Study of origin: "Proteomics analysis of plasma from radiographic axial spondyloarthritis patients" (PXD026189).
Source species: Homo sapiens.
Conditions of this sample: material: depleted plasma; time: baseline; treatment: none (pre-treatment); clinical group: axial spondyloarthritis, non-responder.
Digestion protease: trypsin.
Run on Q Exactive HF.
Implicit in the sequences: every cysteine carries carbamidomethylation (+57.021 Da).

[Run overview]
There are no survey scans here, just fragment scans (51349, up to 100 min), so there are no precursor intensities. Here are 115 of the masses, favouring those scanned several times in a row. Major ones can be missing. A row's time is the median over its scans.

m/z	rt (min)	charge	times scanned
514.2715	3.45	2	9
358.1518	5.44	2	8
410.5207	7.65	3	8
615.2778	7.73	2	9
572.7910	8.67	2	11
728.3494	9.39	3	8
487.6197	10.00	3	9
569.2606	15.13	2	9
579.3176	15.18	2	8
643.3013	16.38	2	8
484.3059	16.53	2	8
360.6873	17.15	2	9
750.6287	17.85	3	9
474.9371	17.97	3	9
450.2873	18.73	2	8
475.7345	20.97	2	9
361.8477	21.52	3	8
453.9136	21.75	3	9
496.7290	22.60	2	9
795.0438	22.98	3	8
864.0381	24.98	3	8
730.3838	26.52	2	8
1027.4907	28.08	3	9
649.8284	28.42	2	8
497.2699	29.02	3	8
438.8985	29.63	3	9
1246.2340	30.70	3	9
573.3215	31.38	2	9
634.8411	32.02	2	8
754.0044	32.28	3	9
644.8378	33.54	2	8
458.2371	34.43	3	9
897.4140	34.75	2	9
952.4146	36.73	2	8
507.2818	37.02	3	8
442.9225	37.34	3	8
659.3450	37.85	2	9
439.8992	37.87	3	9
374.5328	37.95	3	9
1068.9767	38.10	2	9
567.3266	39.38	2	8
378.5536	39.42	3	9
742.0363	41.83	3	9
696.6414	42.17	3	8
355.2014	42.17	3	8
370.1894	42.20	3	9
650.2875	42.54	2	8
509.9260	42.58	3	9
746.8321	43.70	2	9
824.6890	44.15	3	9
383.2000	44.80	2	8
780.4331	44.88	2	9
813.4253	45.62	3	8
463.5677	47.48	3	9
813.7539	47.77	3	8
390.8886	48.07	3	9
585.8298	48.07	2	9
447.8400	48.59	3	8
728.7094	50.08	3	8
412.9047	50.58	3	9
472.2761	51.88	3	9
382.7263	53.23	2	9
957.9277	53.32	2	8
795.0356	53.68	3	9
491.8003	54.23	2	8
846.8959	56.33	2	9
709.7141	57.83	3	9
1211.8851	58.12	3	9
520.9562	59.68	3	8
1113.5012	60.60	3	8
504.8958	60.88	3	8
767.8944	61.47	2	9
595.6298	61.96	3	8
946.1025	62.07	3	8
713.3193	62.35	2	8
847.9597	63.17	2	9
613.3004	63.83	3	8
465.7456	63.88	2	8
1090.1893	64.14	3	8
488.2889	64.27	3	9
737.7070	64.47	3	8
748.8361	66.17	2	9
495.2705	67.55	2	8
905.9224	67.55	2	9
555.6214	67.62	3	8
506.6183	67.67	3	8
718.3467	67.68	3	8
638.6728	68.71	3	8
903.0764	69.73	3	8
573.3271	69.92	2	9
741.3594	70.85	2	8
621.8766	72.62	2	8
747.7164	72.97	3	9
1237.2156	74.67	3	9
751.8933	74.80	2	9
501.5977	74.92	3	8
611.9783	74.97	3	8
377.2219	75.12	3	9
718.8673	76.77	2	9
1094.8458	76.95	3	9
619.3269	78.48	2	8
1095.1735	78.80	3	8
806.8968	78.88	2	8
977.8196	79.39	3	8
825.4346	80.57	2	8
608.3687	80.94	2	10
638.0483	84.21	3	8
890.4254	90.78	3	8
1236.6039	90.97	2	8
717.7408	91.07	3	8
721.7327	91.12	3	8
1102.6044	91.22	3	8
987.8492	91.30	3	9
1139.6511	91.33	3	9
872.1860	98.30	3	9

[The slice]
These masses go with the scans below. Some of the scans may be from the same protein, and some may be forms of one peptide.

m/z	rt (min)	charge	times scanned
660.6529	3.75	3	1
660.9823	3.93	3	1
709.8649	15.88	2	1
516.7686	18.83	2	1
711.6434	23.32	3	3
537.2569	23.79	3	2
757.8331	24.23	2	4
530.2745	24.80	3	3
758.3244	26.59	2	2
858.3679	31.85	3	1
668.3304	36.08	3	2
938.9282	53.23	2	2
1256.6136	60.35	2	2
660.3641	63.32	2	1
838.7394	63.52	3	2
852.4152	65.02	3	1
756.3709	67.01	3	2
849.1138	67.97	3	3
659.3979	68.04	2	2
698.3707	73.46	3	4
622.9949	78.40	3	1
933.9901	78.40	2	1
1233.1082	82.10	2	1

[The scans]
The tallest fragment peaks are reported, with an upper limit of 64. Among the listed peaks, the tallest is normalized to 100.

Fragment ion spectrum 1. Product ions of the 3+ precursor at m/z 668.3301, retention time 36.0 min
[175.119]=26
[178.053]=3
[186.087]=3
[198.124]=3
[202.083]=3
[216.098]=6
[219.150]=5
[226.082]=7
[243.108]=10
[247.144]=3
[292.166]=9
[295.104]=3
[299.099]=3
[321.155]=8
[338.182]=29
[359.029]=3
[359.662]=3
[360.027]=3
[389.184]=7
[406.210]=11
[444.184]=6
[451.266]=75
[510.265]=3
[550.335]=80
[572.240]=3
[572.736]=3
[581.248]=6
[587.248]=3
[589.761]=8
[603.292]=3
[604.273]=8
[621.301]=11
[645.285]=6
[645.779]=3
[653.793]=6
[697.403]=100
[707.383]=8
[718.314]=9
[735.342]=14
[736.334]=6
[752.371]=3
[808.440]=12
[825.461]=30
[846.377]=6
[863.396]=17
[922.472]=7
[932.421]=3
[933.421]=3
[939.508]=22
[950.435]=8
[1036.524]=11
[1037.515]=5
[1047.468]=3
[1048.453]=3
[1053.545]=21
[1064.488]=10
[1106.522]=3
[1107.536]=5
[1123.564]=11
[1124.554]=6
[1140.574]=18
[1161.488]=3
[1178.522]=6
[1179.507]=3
Rank 1: KYNSQNQSNNQFVLYR, almost certain
Fragment ions:
m/z 697.403: y(5)
m/z 550.335: y(4)
m/z 451.266: y(3)
m/z 825.461: y(6)
m/z 338.182: y(2)
m/z 175.119: y(1)
m/z 939.508: y(7)
m/z 1053.545: y(8)
m/z 1140.574: y(9)
m/z 863.396: b(7)
m/z 735.342: b(6)
m/z 808.440: y(6)-NH3
m/z 621.301: b(5)
m/z 1123.564: y(9)-NH3
m/z 406.210: b(3)
m/z 1036.524: y(8)-NH3
m/z 243.108: internal QN
m/z 1064.488: b(9)
m/z 292.166: b(2)
m/z 718.314: b(6)-NH3
m/z 321.155: y(2)-NH3
m/z 604.273: b(5)-NH3
m/z 950.435: b(8)
m/z 589.761: b(10)²⁺
m/z 922.472: y(7)-NH3
m/z 389.184: b(3)-NH3
m/z 846.377: b(7)-NH3
m/z 444.184: internal NSQN
m/z 645.285: b(11)-NH3²⁺
m/z 216.098: internal SQ
m/z 1178.522: b(10)
m/z 581.248: b(10)-NH3²⁺
m/z 653.793: b(11)²⁺
m/z 219.150: internal FV-CO
m/z 603.292: b(5)-H2O
m/z 933.421: b(8)-H2O 13C
m/z 1161.488: b(10)-NH3
m/z 247.144: internal FV
m/z 202.083: internal NS
m/z 359.662: b(6)-NH3²⁺
m/z 932.421: b(8)-H2O

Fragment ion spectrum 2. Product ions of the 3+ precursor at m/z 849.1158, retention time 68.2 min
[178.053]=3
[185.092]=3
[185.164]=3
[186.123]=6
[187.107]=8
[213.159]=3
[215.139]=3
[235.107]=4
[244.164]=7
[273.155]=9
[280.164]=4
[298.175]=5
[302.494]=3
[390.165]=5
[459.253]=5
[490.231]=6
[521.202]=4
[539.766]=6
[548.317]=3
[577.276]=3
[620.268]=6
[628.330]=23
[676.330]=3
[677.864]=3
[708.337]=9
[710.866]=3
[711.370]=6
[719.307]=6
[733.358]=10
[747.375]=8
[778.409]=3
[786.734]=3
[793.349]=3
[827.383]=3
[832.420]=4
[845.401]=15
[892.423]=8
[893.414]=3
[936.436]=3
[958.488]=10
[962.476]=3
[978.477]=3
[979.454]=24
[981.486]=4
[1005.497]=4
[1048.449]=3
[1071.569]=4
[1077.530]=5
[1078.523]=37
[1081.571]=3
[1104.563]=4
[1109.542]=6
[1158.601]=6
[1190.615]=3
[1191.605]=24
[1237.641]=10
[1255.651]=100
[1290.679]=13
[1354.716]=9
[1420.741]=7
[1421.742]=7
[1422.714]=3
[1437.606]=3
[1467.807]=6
Rank 1: unassigned

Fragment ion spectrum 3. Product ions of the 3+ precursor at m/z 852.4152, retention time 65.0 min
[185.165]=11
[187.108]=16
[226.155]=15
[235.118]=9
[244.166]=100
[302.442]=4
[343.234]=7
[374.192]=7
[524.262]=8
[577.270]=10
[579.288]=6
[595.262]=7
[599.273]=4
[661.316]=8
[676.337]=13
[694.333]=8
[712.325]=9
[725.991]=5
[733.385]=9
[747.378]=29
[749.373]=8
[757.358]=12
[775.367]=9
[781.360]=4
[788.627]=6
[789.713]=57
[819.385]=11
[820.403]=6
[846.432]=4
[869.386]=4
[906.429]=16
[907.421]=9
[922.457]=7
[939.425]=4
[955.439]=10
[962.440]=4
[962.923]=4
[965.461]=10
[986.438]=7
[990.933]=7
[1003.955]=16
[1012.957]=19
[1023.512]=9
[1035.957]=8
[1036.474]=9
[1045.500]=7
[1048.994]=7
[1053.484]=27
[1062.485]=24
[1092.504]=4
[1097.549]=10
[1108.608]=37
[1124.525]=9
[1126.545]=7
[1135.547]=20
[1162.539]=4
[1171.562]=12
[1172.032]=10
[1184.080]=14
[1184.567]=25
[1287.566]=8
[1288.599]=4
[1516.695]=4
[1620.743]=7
Rank 1: TSKTIFQ[Deamidated]QISNNRECIMQNNK, less likely; or TSKTIFQQ[Deamidated]ISNNRECIMQNNK, less likely
The doubt is over which residue is modified.
Fragment ions for the first candidate:
m/z 789.713: y(19)³⁺
m/z 747.378: y(6)
m/z 1012.957: y(16)²⁺
m/z 1003.955: y(16)-H2O²⁺
m/z 1184.080: y(19)²⁺
m/z 907.421: y(7)
m/z 1036.474: y(8)
m/z 374.192: y(6)²⁺
m/z 1620.743: y(13)
m/z 939.425: y(15)²⁺
m/z 1288.599: y(10)-H2O

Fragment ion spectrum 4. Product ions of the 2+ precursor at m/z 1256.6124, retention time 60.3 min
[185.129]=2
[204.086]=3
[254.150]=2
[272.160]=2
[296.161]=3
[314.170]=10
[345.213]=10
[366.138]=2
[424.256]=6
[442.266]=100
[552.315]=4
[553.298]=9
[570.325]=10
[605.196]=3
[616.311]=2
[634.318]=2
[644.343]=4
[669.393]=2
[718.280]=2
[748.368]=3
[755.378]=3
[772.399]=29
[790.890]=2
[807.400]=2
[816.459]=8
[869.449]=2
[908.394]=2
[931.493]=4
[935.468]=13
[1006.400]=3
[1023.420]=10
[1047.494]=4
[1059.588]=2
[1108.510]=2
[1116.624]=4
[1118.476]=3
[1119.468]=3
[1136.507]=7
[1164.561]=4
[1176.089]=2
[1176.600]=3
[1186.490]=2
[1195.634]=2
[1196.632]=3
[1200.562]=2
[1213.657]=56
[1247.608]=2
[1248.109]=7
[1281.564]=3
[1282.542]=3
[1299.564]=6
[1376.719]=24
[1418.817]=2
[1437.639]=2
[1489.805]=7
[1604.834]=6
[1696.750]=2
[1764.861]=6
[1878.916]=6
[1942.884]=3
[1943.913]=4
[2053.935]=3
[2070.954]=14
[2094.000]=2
Rank 1: IASFSQNCDIYPGKDFVQPPTK, almost certain
Fragment ions:
m/z 442.266: y(4)
m/z 1213.657: y(11)
m/z 1376.719: y(12)
m/z 2070.954: b(18)
m/z 345.213: y(3)
m/z 570.325: y(5)
m/z 1023.420: b(9)
m/z 553.298: y(5)-NH3
m/z 816.459: y(7)
m/z 1489.805: y(13)
m/z 1136.507: b(10)
m/z 1248.109: p-NH3²⁺
m/z 1299.564: b(11)
m/z 424.256: y(4)-H2O
m/z 1878.916: y(16)
m/z 1764.861: y(15)
m/z 1604.834: y(14)
m/z 931.493: y(8)
m/z 644.343: internal PGKDFV
m/z 552.315: y(5)-H2O
m/z 1164.561: y(20)²⁺
m/z 1047.494: y(18)²⁺
m/z 1281.564: b(11)-H2O
m/z 1282.542: b(11)-NH3
m/z 1942.884: b(17)
m/z 1119.468: b(10)-NH3
m/z 1006.400: b(9)-NH3
m/z 748.368: b(7)
m/z 1196.632: y(11)-NH3
m/z 296.161: internal PPT
m/z 2053.935: b(18)-NH3
m/z 669.393: y(6)
m/z 1696.750: b(15)
m/z 634.318: b(6)
m/z 272.160: b(3)
m/z 1247.608: p-H2O²⁺
m/z 1108.510: a(10)
m/z 254.150: b(3)-H2O
m/z 908.394: b(8)
m/z 1195.634: y(11)-H2O
m/z 2094.000: y(18)
m/z 616.311: b(6)-H2O
m/z 185.129: b(2)
m/z 1059.588: y(9)

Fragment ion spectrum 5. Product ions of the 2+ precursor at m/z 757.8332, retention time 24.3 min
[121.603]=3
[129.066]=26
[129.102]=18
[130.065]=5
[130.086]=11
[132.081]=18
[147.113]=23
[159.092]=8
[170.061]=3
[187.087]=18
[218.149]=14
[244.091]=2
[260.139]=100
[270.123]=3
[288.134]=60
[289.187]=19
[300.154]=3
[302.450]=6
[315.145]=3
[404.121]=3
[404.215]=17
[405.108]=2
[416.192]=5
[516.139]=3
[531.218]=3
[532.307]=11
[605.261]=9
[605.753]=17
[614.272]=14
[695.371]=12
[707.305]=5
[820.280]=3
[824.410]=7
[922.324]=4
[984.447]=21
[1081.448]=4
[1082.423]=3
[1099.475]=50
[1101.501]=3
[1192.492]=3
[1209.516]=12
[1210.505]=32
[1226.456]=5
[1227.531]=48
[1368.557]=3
Rank 1: TWQDCEYKDAAK, almost certain
Fragment ions:
m/z 260.139: a(2)
m/z 288.134: b(2)
m/z 1099.475: y(9)
m/z 1227.531: y(10)
m/z 1210.505: y(10)-NH3
m/z 147.113: y(1)
m/z 984.447: y(8)
m/z 289.187: y(3)
m/z 129.102: y(1)-H2O
m/z 605.753: y(10)-NH3²⁺
m/z 404.215: y(4)
m/z 614.272: y(10)²⁺
m/z 218.149: y(2)
m/z 1209.516: y(10)-H2O
m/z 695.371: y(6)
m/z 130.086: y(1)-NH3
m/z 532.307: y(5)
m/z 605.261: y(10)-H2O²⁺
m/z 159.092: imm W
m/z 824.410: y(7)
m/z 1226.456: b(9)
m/z 707.305: y(11)²⁺
m/z 416.192: b(3)
m/z 1081.448: y(9)-H2O
m/z 404.121: internal QDC
m/z 270.123: b(2)-H2O
m/z 531.218: b(4)
m/z 1368.557: b(11)
m/z 820.280: b(6)
m/z 315.145: internal WQ
m/z 244.091: internal QD
m/z 405.108: internal DCE

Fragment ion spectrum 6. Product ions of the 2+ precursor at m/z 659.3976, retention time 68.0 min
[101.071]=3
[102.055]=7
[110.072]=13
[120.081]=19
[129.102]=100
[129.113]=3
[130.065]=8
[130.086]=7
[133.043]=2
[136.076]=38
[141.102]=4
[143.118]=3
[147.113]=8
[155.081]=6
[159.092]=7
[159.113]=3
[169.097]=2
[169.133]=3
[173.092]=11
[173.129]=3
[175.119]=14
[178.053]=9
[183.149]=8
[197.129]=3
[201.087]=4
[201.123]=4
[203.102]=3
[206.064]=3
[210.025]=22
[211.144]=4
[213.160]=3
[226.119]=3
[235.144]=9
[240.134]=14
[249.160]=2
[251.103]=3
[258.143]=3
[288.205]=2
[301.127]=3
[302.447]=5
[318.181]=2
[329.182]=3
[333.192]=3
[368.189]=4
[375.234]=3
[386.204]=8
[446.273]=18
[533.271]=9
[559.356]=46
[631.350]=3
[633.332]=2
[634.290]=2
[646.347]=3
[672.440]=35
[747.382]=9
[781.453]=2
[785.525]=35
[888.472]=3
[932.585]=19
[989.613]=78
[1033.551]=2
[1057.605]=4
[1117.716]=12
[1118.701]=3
Rank 1: AEKGFLLLASLR, almost certain
Fragment ions:
m/z 989.613: y(9)
m/z 559.356: y(5)
m/z 785.525: y(7)
m/z 672.440: y(6)
m/z 120.081: imm F
m/z 932.585: y(8)
m/z 446.273: y(4)
m/z 175.119: y(1)
m/z 240.134: internal EK-H2O
m/z 1117.716: y(10)
m/z 173.092: a(2)
m/z 533.271: b(5)
m/z 386.204: b(4)
m/z 102.055: imm E
m/z 368.189: b(4)-H2O
m/z 201.123: internal SL
m/z 201.087: b(2)
m/z 173.129: internal SL-CO
m/z 129.113: imm R
m/z 375.234: y(3)
m/z 258.143: internal EK
m/z 333.192: internal KGF
m/z 329.182: b(3)
m/z 318.181: internal GFL
m/z 288.205: y(2)

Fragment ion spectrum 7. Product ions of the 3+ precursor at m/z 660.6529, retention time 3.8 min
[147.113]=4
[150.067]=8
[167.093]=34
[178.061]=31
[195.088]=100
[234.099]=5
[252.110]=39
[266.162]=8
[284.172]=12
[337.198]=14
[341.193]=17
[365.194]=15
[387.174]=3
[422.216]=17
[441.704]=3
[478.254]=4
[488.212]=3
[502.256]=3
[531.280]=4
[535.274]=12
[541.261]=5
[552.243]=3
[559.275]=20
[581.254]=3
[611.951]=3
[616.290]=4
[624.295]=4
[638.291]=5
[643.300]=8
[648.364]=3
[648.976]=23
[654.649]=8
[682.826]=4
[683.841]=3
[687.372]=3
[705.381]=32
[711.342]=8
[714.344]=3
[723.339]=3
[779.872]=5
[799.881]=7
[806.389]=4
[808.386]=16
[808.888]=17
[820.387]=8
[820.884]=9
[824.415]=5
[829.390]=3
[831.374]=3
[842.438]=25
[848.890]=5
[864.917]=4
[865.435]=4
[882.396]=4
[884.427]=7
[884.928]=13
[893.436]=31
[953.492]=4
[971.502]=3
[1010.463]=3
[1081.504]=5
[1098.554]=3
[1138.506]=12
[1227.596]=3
Rank 1: GHGLGHGHEQQHGLGHGHK, almost certain
Fragment ions:
m/z 195.088: b(2)
m/z 252.110: b(3)
m/z 167.093: a(2)
m/z 705.381: y(7)
m/z 893.436: y(17)²⁺
m/z 842.438: y(8)
m/z 559.275: b(6)
m/z 422.216: b(5)
m/z 808.888: y(15)²⁺ 13C
m/z 341.193: y(3)
m/z 808.386: y(15)²⁺
m/z 365.194: b(4)
m/z 337.198: a(4)
m/z 884.928: y(17)-NH3²⁺
m/z 535.274: y(5)
m/z 1138.506: b(11)
m/z 284.172: y(2)
m/z 820.884: b(16)²⁺ 13C
m/z 711.342: y(13)²⁺
m/z 266.162: y(2)-H2O
m/z 654.649: p-H2O³⁺
m/z 820.387: b(16)²⁺
m/z 884.427: y(17)-H2O²⁺
m/z 799.881: y(15)-NH3²⁺
m/z 848.890: b(17)²⁺
m/z 638.291: b(12)²⁺
m/z 779.872: y(14)²⁺
m/z 541.261: b(6)-H2O
m/z 234.099: b(3)-H2O
m/z 616.290: b(7)
m/z 682.826: y(12)²⁺
m/z 882.396: b(9)
m/z 531.280: a(6)
m/z 147.113: y(1)
m/z 864.917: y(16)²⁺
m/z 478.254: y(4)
m/z 1098.554: y(10)
m/z 1010.463: b(10)
m/z 714.344: b(14)-H2O²⁺
m/z 723.339: b(14)²⁺
m/z 1227.596: y(11)
m/z 441.704: b(9)²⁺
m/z 648.364: y(6)

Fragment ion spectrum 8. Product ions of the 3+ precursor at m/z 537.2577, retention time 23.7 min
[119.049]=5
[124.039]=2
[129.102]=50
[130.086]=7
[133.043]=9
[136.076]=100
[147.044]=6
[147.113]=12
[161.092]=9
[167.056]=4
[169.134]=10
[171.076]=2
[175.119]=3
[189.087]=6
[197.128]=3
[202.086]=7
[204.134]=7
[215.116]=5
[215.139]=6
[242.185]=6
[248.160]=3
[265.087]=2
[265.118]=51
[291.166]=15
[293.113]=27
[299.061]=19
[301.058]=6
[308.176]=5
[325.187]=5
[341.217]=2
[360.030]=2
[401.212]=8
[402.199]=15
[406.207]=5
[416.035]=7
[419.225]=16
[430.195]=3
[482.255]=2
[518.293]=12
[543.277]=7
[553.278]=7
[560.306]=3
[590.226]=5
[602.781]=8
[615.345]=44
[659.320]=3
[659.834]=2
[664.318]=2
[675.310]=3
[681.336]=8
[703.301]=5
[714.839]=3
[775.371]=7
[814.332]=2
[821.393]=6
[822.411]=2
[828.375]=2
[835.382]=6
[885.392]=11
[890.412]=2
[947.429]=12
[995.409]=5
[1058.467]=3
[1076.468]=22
Rank 1: YEIKEGDCPVQSGK, almost certain
Fragment ions:
m/z 136.076: imm Y
m/z 265.118: a(2)
m/z 129.102: y(1)-H2O
m/z 615.345: y(6)
m/z 293.113: b(2)
m/z 1076.468: y(10)
m/z 419.225: y(4)
m/z 291.166: y(3)
m/z 402.199: y(4)-NH3
m/z 147.113: y(1)
m/z 518.293: y(5)
m/z 947.429: y(9)
m/z 169.134: internal PV-CO
m/z 133.043: imm C(cam)
m/z 602.781: y(11)²⁺
m/z 401.212: y(4)-H2O
m/z 130.086: y(1)-NH3
m/z 775.371: y(7)
m/z 204.134: y(2)
m/z 242.185: internal IK
m/z 835.382: b(7)
m/z 325.187: internal PVQ
m/z 308.176: y(6)²⁺
m/z 995.409: b(8)
m/z 714.839: y(13)-H2O²⁺
m/z 659.320: y(12)²⁺
m/z 1058.467: y(10)-H2O
m/z 430.195: internal KEGD
m/z 197.128: internal PV
m/z 890.412: y(8)
Probable second peptide in the scan: TSGM[Oxidation]QFCVK [z=2] - b(2) 189.087, y(4) 553.278, y(5) 681.336, y(6) 828.375, y(7) 885.392

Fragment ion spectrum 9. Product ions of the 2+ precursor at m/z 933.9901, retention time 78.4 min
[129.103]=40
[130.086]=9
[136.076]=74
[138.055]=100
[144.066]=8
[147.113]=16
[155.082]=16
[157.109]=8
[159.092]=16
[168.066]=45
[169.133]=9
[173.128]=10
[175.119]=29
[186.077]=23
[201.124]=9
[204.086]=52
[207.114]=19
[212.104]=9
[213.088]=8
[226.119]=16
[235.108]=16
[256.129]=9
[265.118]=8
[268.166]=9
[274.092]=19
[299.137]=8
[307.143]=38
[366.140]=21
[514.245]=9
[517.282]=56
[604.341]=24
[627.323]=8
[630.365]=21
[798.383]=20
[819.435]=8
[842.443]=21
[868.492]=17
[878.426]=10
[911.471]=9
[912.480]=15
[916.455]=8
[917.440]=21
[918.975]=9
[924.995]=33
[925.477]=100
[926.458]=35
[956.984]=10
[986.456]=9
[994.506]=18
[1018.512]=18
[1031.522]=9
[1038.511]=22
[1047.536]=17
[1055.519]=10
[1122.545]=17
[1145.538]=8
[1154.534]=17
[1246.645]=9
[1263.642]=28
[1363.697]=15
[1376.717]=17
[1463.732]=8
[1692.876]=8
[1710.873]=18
Rank 1: RIFSPFADLSELSATGR, highly likely
Fragment ions:
m/z 925.477: p-NH3²⁺
m/z 924.995: p-H2O²⁺
m/z 175.119: y(1)
m/z 1263.642: b(11)
m/z 604.341: y(6)
m/z 917.440: b(8)-NH3
m/z 1710.873: y(16)
m/z 1376.717: b(12)
m/z 1363.697: y(13)
m/z 1692.876: b(16)
m/z 157.109: y(1)-H2O
m/z 1463.732: b(13)
m/z 916.455: b(8)-H2O

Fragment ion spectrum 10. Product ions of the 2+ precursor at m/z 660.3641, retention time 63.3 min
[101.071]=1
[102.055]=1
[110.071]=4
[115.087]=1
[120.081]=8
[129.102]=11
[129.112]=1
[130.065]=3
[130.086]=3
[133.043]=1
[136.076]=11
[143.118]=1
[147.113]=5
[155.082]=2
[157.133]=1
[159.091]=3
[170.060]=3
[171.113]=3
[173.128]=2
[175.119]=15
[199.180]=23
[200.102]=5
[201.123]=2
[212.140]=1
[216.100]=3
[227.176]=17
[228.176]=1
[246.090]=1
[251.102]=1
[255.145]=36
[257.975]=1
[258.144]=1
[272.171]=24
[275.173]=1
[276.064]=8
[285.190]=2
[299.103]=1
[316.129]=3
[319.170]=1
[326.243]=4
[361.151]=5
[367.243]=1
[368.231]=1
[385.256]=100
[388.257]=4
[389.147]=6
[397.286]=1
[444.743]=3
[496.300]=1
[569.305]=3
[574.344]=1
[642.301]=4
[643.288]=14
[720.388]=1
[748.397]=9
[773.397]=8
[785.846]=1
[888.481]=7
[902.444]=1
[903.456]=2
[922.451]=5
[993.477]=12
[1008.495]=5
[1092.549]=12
Rank 1: none found

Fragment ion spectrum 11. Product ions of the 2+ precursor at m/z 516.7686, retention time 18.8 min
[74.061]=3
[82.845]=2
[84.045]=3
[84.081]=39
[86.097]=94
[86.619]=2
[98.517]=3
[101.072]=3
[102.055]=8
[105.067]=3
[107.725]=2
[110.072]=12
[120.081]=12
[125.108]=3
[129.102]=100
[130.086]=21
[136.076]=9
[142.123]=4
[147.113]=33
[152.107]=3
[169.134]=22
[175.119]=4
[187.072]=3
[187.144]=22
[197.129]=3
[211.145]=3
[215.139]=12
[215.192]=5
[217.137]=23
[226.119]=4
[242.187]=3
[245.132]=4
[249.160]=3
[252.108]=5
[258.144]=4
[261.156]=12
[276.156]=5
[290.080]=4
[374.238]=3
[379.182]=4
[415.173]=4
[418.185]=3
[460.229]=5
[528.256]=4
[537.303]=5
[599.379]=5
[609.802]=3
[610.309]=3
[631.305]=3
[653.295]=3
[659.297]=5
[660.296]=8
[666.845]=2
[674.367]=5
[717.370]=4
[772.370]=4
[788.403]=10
Rank 1: LMNHYINK, almost certain
Fragment ions:
m/z 129.102: y(1)-H2O
m/z 86.097: imm L/I
m/z 84.081: imm K-NH3
m/z 147.113: y(1)
m/z 217.137: a(2)
m/z 130.086: y(1)-NH3
m/z 261.156: y(2)
m/z 110.072: imm H
m/z 788.403: y(6)
m/z 136.076: imm Y
m/z 537.303: y(4)
m/z 659.297: b(5)
m/z 460.229: y(7)²⁺
m/z 674.367: y(5)
m/z 252.108: internal NH
m/z 245.132: b(2)
m/z 415.173: internal NHY
m/z 528.256: internal NHYI
m/z 631.305: a(5)
m/z 374.238: y(3)

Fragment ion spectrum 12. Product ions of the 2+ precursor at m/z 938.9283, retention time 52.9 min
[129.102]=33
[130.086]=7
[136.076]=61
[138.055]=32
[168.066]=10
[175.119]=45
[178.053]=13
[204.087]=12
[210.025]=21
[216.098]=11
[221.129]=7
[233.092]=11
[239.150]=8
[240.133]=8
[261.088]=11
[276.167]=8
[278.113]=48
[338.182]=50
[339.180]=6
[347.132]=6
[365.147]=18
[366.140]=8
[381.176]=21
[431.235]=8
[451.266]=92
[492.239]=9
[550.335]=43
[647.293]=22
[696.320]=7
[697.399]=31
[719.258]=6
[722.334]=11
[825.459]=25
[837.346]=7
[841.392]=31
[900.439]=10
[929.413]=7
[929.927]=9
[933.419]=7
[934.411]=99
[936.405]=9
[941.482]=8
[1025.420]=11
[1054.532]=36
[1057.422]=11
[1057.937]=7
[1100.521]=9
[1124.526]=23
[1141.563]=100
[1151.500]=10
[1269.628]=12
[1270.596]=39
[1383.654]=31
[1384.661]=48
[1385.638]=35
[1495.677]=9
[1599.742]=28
Rank 1: YNSQ[Deamidated]NQSNN[Deamidated]QFVLYR, less likely; or YNSQNQ[Deamidated]SNN[Deamidated]QFVLYR, less likely; or YNSQN[Deamidated]QSNN[Deamidated]QFVLYR, less likely
The doubt is over which residue is modified.
Fragment ions for the first candidate:
m/z 1141.563: y(9)
m/z 451.266: y(3)
m/z 136.076: imm Y
m/z 338.182: y(2)
m/z 1384.661: y(11) 13C
m/z 278.113: b(2)
m/z 175.119: y(1)
m/z 550.335: y(4)
m/z 1054.532: y(8)
m/z 697.399: y(5)
m/z 1383.654: y(11)
m/z 1599.742: y(13)
m/z 825.459: y(6)
m/z 1124.526: y(9)-NH3
m/z 365.147: b(3)
m/z 1269.628: y(10)
m/z 216.098: internal QS
m/z 261.088: b(2)-NH3
m/z 929.927: p-H2O²⁺
m/z 1495.677: y(12)-NH3
m/z 719.258: b(6)-NH3
m/z 347.132: b(3)-H2O

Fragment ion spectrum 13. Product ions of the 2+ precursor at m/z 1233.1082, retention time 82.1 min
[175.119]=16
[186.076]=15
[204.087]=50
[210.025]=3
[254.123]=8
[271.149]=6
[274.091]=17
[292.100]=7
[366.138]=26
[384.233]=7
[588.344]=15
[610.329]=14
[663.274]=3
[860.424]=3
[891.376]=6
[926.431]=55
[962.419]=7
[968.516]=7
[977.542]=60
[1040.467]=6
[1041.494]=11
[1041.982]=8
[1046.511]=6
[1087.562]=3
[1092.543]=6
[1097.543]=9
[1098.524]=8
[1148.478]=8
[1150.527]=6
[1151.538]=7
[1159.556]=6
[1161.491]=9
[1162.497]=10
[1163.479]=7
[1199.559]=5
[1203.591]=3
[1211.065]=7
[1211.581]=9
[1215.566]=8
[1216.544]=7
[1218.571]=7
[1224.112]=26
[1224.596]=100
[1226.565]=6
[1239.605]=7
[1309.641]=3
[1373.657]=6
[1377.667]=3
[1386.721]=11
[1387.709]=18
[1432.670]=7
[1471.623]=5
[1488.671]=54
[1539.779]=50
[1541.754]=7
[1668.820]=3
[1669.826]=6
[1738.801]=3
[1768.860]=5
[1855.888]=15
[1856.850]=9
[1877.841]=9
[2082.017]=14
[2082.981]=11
Rank 1: NRIPESGGDNSVFDIFELTGAAR, almost certain
Fragment ions:
m/z 1224.596: p-NH3²⁺
m/z 977.542: y(9)
m/z 926.431: b(9)
m/z 1488.671: b(14)
m/z 1539.779: y(14)
m/z 1224.112: p-H2O²⁺
m/z 175.119: y(1)
m/z 1855.888: y(18)
m/z 588.344: y(6)
m/z 2082.017: y(20)
m/z 610.329: b(5)
m/z 1041.494: y(20)²⁺
m/z 1877.841: b(17)
m/z 254.123: b(2)-NH3
m/z 384.233: b(3)
m/z 271.149: b(2)
m/z 1040.467: b(10)
m/z 1046.511: b(19)²⁺
m/z 1226.565: b(12)
m/z 1373.657: b(13)
m/z 1471.623: b(14)-NH3
m/z 1768.860: y(17)

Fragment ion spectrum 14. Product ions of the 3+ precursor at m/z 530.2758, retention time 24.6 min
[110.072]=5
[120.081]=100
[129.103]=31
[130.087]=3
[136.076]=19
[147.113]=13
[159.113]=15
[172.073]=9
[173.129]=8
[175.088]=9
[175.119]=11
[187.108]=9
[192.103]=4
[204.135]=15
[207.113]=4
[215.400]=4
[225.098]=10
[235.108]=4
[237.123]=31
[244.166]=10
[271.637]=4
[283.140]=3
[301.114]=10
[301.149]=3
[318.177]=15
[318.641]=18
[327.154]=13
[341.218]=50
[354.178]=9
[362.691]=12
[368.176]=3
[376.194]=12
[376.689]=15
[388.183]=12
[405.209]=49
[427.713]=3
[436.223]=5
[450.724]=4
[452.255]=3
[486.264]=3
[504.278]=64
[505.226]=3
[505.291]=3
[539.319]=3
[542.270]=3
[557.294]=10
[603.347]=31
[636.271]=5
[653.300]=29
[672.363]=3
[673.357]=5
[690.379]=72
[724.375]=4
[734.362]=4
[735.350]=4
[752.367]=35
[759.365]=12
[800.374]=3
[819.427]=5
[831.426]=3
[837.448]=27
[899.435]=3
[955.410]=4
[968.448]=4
Rank 1: KDHSGQVFSVVSNGK, almost certain
Fragment ions:
m/z 120.081: imm F
m/z 690.379: y(7)
m/z 504.278: y(5)
m/z 405.209: y(4)
m/z 752.367: b(7)
m/z 129.103: y(1)-H2O
m/z 603.347: y(6)
m/z 653.300: b(6)
m/z 837.448: y(8)
m/z 318.641: b(6)-NH3²⁺
m/z 204.135: y(2)
m/z 376.689: b(7)²⁺
m/z 318.177: y(3)
m/z 147.113: y(1)
m/z 327.154: b(6)²⁺
m/z 388.183: y(4)-NH3
m/z 225.098: internal HS
m/z 172.073: internal NG
m/z 187.108: y(2)-NH3
m/z 110.072: imm H
m/z 636.271: b(6)-NH3
m/z 724.375: a(7)
m/z 235.108: internal FS
m/z 735.350: b(7)-NH3
m/z 734.362: b(7)-H2O
m/z 207.113: internal FS-CO
m/z 899.435: b(8)
m/z 301.149: y(3)-NH3
m/z 672.363: y(7)-H2O
m/z 130.087: y(1)-NH3
m/z 368.176: b(7)-NH3²⁺
m/z 486.264: y(5)-H2O

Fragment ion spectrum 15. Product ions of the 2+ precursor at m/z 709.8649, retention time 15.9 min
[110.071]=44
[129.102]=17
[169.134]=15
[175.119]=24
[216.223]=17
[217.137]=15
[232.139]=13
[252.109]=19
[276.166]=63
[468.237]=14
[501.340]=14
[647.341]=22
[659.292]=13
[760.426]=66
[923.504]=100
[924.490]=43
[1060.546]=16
Relative to scan 11, this peptide measures about 386.19 Da heavier. Recurring here: scan 11's b(5). Moved by the same mass: that scan's y(2) to 647.341 (y(5) here), y(3) to 760.426 (y(6) here), y(4) to 923.504 (y(7) here), y(5) to 1060.546 (y(8) here).
Rank 1: LMNHYINKETR, almost certain
Fragment ions:
m/z 923.504: y(7)
m/z 760.426: y(6)
m/z 276.166: y(2)
m/z 110.071: imm H
m/z 175.119: y(1)
m/z 647.341: y(5)
m/z 252.109: internal NH
m/z 1060.546: y(8)
m/z 217.137: a(2)
m/z 659.292: b(5)

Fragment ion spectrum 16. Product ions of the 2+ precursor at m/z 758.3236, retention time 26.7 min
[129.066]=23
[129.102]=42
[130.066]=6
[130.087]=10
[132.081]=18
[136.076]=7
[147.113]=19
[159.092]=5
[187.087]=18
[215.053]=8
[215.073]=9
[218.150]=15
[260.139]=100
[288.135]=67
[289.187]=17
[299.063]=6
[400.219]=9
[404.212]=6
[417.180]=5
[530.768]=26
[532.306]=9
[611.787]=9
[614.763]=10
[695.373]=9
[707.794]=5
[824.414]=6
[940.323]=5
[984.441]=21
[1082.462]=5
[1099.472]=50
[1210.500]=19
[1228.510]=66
Against scan 5, this peptide measures about 0.98 Da heavier. Recurring here: that scan's y(2), y(3), y(4), y(5), y(6), y(7), y(8) and y(9). Shifted by that mass, divided by the ion's charge: scan 5's b(3) to 417.180, y(10) to 1228.510, y(10)²⁺ to 614.763, y(11)²⁺ to 707.794.
Rank 1: TWQ[Deamidated]DCEYKDAAK, almost certain
Fragment ions:
m/z 260.139: a(2)
m/z 288.135: b(2)
m/z 1228.510: y(10)
m/z 1099.472: y(9)
m/z 129.102: y(1)-H2O
m/z 984.441: y(8)
m/z 147.113: y(1)
m/z 1210.500: y(10)-H2O
m/z 289.187: y(3)
m/z 218.150: y(2)
m/z 614.763: y(10)²⁺
m/z 130.087: y(1)-NH3
m/z 532.306: y(5)
m/z 695.373: y(6)
m/z 136.076: imm Y
m/z 404.212: y(4)
m/z 824.414: y(7)
m/z 1082.462: y(9)-NH3
m/z 159.092: imm W
m/z 417.180: b(3)
m/z 707.794: y(11)²⁺

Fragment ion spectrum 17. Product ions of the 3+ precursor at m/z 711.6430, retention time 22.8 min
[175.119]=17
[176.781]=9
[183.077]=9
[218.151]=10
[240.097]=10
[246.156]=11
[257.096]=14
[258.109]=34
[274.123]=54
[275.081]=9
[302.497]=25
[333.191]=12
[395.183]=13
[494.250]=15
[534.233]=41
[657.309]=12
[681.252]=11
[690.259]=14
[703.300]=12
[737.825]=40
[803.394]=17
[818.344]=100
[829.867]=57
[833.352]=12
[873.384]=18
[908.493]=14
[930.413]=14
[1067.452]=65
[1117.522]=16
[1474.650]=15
Rank 1: LCNSPSPQ[Deamidated]MNGKPCEGEAR, about even; or LCNSPSPQMN[Deamidated]GKPCEGEAR, less likely
The doubt is over which residue is modified.
Fragment ions for the first candidate:
m/z 818.344: y(7)
m/z 829.867: y(15)²⁺
m/z 274.123: b(2)
m/z 737.825: y(13)²⁺
m/z 258.109: internal GEA
m/z 873.384: y(16)²⁺
m/z 175.119: y(1)
m/z 1117.522: y(10)
m/z 1474.650: y(13)
m/z 930.413: y(17)²⁺
m/z 246.156: y(2)
m/z 240.097: internal GEA-H2O
m/z 275.081: internal CN

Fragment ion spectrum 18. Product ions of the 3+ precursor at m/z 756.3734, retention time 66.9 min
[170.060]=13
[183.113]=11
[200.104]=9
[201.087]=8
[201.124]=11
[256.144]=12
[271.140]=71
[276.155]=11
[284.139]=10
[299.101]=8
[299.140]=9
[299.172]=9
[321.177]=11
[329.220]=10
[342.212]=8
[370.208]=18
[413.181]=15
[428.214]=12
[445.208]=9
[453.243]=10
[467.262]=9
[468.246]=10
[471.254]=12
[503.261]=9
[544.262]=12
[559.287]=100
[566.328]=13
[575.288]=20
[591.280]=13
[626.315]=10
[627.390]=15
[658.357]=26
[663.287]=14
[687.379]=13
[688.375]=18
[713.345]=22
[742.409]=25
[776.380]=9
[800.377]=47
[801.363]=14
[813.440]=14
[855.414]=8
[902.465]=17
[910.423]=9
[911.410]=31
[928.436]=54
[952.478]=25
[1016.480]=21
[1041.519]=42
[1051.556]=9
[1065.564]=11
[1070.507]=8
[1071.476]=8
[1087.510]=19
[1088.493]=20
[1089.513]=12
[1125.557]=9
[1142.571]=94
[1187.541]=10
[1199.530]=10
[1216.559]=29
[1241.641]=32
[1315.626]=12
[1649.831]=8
Rank 1: none found

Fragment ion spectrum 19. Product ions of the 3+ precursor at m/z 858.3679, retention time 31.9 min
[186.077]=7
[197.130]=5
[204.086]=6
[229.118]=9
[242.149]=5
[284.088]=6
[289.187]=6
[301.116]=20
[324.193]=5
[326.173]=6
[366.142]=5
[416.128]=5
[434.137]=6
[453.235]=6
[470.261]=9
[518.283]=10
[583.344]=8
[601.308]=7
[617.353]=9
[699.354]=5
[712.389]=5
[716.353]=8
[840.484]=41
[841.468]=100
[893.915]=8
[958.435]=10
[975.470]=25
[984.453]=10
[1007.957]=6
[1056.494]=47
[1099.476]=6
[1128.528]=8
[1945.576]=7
Against scan 16, this peptide measures about 1057.45 Da heavier. Shared peaks include scan 16's y(3), y(8) and y(9).
Rank 1: EGDCPVQ[Deamidated]SGKTWQDCEYKDAAK, more likely than not; or EGDCPVQSGKTWQ[Deamidated]DCEYKDAAK, less likely
The doubt is over which residue is modified.
Fragment ions for the first candidate:
m/z 1056.494: y(18)²⁺
m/z 958.435: y(16)²⁺
m/z 984.453: y(8)
m/z 893.915: y(15)²⁺
m/z 1007.957: y(17)²⁺
m/z 326.173: internal PVQ[Deamidated]
m/z 1099.476: y(9)
m/z 284.088: b(3)-H2O
m/z 289.187: y(3)

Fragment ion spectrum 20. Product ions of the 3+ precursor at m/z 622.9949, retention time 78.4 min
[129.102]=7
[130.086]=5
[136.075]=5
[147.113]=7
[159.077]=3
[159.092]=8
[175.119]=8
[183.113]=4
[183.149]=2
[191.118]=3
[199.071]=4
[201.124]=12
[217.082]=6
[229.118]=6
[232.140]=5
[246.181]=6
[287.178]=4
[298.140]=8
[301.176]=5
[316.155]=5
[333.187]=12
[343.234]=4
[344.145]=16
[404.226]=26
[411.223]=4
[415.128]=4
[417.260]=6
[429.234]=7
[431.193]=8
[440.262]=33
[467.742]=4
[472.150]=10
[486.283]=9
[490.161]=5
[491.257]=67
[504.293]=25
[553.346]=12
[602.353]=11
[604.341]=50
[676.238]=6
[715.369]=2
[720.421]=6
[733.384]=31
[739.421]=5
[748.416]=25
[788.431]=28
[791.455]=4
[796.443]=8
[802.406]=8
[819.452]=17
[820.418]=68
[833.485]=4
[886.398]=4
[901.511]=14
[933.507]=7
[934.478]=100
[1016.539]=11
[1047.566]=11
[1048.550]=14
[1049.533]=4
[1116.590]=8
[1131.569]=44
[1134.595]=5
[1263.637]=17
Same neutral mass as scan 9, at another charge and at about the same time. The peaks in common include scan 9's b(11), y(1) and y(6).
Rank 1: RIFSPFADLSELSATGR, almost certain
Fragment ions:
m/z 934.478: b(8)
m/z 820.418: y(8)
m/z 491.257: y(5)
m/z 604.341: y(6)
m/z 733.384: y(7)
m/z 404.226: y(4)
m/z 748.416: b(6)
m/z 504.293: b(4)
m/z 819.452: b(7)
m/z 1263.637: b(11)
m/z 333.187: y(3)
m/z 201.124: internal LS
m/z 1047.566: b(9)
m/z 486.283: b(4)-H2O
m/z 802.406: y(8)-H2O
m/z 1116.590: b(10)-H2O
m/z 175.119: y(1)
m/z 431.193: internal PFAD
m/z 933.507: y(9)
m/z 720.421: a(6)
m/z 229.118: internal DL
m/z 217.082: internal SE
m/z 417.260: b(3)
m/z 301.176: b(5)²⁺
m/z 1134.595: b(10)
m/z 232.140: y(2)
m/z 183.113: internal LS-H2O
m/z 467.742: b(8)²⁺
m/z 791.455: a(7)
m/z 199.071: internal SE-H2O
m/z 159.077: internal SA
m/z 715.369: y(7)-H2O

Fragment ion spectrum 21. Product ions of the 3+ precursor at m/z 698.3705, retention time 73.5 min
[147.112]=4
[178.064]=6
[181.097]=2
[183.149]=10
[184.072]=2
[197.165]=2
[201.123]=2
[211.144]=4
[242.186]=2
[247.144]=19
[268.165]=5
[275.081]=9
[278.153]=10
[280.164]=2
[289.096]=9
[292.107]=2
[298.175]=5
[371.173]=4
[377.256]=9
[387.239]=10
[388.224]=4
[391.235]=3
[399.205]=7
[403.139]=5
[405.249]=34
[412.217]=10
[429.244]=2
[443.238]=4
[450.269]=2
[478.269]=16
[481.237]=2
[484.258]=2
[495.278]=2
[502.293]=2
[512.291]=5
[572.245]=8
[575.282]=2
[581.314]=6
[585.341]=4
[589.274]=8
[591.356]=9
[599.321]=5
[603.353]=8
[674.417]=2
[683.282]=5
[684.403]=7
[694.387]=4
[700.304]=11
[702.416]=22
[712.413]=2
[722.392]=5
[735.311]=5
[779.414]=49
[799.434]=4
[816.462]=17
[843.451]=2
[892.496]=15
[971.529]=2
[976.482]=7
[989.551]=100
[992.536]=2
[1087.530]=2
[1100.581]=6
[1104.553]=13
Rank 1: KIYPTVNCQPLGMISLMK, almost certain
Fragment ions:
m/z 989.551: y(9)
m/z 779.414: y(7)
m/z 405.249: b(3)
m/z 702.416: b(6)
m/z 816.462: b(7)
m/z 478.269: y(4)
m/z 892.496: y(8)
m/z 1104.553: b(9)
m/z 700.304: internal PTVNCQ
m/z 387.239: b(3)-H2O
m/z 183.149: internal PL-CO
m/z 278.153: y(2)
m/z 412.217: internal PTVN
m/z 591.356: y(5)
m/z 289.096: internal CQ
m/z 377.256: a(3)
m/z 275.081: internal NC
m/z 603.353: b(5)
m/z 572.245: internal PTVNC
m/z 976.482: b(8)
m/z 684.403: b(6)-H2O
m/z 399.205: internal PLGM
m/z 1100.581: y(10)-NH3
m/z 722.392: y(6)
m/z 403.139: internal NCQ
m/z 298.175: internal PTV
m/z 512.291: internal PLGMI
m/z 268.165: internal PLG
m/z 599.321: internal PLGMIS
m/z 388.224: b(3)-NH3
m/z 211.144: internal PL
m/z 147.112: y(1)
m/z 799.434: b(7)-NH3
m/z 585.341: b(5)-H2O
m/z 391.235: y(3)
m/z 280.164: internal PTV-H2O
m/z 201.123: internal TV
m/z 495.278: y(9)²⁺
m/z 1087.530: b(9)-NH3
m/z 242.186: b(2)
m/z 971.529: y(9)-H2O

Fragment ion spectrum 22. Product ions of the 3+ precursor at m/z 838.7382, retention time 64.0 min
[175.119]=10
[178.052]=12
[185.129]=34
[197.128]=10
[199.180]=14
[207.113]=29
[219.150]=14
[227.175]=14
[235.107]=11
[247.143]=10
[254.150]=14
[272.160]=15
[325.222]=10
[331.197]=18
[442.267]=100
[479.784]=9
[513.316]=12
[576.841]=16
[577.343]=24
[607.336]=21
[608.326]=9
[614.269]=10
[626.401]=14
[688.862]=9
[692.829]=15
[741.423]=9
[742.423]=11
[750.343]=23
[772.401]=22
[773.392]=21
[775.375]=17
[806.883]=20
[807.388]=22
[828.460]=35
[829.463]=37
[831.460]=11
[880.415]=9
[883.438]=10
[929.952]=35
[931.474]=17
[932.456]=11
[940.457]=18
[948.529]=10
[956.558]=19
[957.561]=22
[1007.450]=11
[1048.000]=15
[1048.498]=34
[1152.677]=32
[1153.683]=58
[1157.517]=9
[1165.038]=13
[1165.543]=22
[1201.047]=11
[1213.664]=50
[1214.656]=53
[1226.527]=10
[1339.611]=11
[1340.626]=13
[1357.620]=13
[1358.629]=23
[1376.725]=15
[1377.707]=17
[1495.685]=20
Rank 1: IASFSQ[Deamidated]NCDIYPGKDFVQPPTK as its M+1 isotope, about even; or IASFSQ[Deamidated]N[Deamidated]CDIYPGKDFVQPPTK, less likely; or IASFSQNCDIYPGKDFVQ[Deamidated]PPTK as its M+1 isotope, less likely
Fragment ions for the first candidate:
m/z 442.267: y(4)
m/z 1213.664: y(11)
m/z 185.129: b(2)
m/z 1048.498: y(18)²⁺ 13C
m/z 1165.543: y(20)²⁺ 13C
m/z 607.336: y(11)²⁺
m/z 931.474: y(8)
m/z 272.160: b(3)
m/z 1048.000: y(18)²⁺
m/z 1376.725: y(12)
m/z 254.150: b(3)-H2O
m/z 1165.038: y(20)²⁺
m/z 688.862: y(12)²⁺

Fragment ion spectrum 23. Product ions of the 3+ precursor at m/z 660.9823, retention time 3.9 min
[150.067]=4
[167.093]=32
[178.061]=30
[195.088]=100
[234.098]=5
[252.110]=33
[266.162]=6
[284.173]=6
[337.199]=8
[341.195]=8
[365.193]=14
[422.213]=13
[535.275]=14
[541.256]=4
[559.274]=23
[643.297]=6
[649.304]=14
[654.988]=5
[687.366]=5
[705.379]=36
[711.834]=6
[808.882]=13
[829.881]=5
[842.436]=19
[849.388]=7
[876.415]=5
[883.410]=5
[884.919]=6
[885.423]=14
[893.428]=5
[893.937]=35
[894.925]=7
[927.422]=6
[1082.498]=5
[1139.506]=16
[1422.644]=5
Rank 1: GHGLGHGHEQ[Deamidated]QHGLGHGHK, about even; or GHGLGHGHEQQ[Deamidated]HGLGHGHK, about even
The doubt is over which residue is modified.
Fragment ions for the first candidate:
m/z 195.088: b(2)
m/z 705.379: y(7)
m/z 893.937: y(17)²⁺
m/z 252.110: b(3)
m/z 167.093: a(2)
m/z 559.274: b(6)
m/z 842.436: y(8)
m/z 1139.506: b(11)
m/z 885.423: y(17)-NH3²⁺
m/z 535.275: y(5)
m/z 365.193: b(4)
m/z 422.213: b(5)
m/z 808.882: y(15)²⁺
m/z 337.199: a(4)
m/z 341.195: y(3)
m/z 849.388: b(17)²⁺
m/z 266.162: y(2)-H2O
m/z 884.919: y(17)-H2O²⁺
m/z 711.834: y(13)²⁺
m/z 284.173: y(2)
m/z 1082.498: y(10)-NH3
m/z 234.098: b(3)-H2O
m/z 1422.644: y(13)
m/z 654.988: p-H2O³⁺
m/z 541.256: b(6)-H2O

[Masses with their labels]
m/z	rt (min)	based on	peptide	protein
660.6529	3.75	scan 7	GHGLGHGHEQQHGLGHGHK	KNG1
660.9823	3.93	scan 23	GHGLGHGHEQ[Deamidated]QHGLGHGHK (site uncertain)	KNG1
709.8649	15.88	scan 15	LMNHYINKETR	SERPINA10
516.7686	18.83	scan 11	LMNHYINK	SERPINA10
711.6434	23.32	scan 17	LCNSPSPQ[Deamidated]MNGKPCEGEAR (site uncertain)	THBS1
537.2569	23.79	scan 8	YEIKEGDCPVQSGK	KNG1
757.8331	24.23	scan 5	TWQDCEYKDAAK	KNG1
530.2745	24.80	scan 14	KDHSGQVFSVVSNGK	THBS1
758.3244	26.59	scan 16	TWQ[Deamidated]DCEYKDAAK	KNG1
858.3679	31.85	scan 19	EGDCPVQ[Deamidated]SGKTWQDCEYKDAAK (site uncertain)	KNG1
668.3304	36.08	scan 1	KYNSQNQSNNQFVLYR	KNG1
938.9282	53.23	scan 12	YNSQ[Deamidated]NQSNN[Deamidated]QFVLYR (site uncertain)	KNG1
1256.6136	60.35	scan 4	IASFSQNCDIYPGKDFVQPPTK	KNG1
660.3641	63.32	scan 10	unlabelled	-
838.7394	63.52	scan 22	IASFSQ[Deamidated]NCDIYPGKDFVQPPTK as its M+1 isotope (modification uncertain)	KNG1
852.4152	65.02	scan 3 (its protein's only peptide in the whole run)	TSKTIFQ[Deamidated]QISNNRECIMQNNK (only a guess)	FBXO10, if the peptide is right (rests on one peptide)
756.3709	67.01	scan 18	unlabelled	-
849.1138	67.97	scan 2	unlabelled	-
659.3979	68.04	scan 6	AEKGFLLLASLR	THBS1
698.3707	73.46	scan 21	KIYPTVNCQPLGMISLMK	KNG1
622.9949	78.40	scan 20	RIFSPFADLSELSATGR	SERPINA10
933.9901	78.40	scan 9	RIFSPFADLSELSATGR	SERPINA10
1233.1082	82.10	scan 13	NRIPESGGDNSVFDIFELTGAAR	THBS1

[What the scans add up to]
- Scans 1, 4, 5, 7, 8, 12, 16, 19, 21, 22 and 23: 8 peptides of Kininogen-1 (KNG1, P01042). These scans cover residues 43-58, 76-101, 241-262, 363-380 and 458-476 of its 644 residues.
- Scans 6, 13, 14 and 17: 4 peptides of Thrombospondin-1 (THBS1, P07996). These scans cover residues 19-41, 84-95, 110-124 and 461-479 of its 1170 residues.
- Scans 9, 11, 15 and 20: 3 peptides of Protein Z-dependent protease inhibitor (SERPINA10, Q9UK55). These scans cover residues 204-214 and 359-375 of its 444 residues.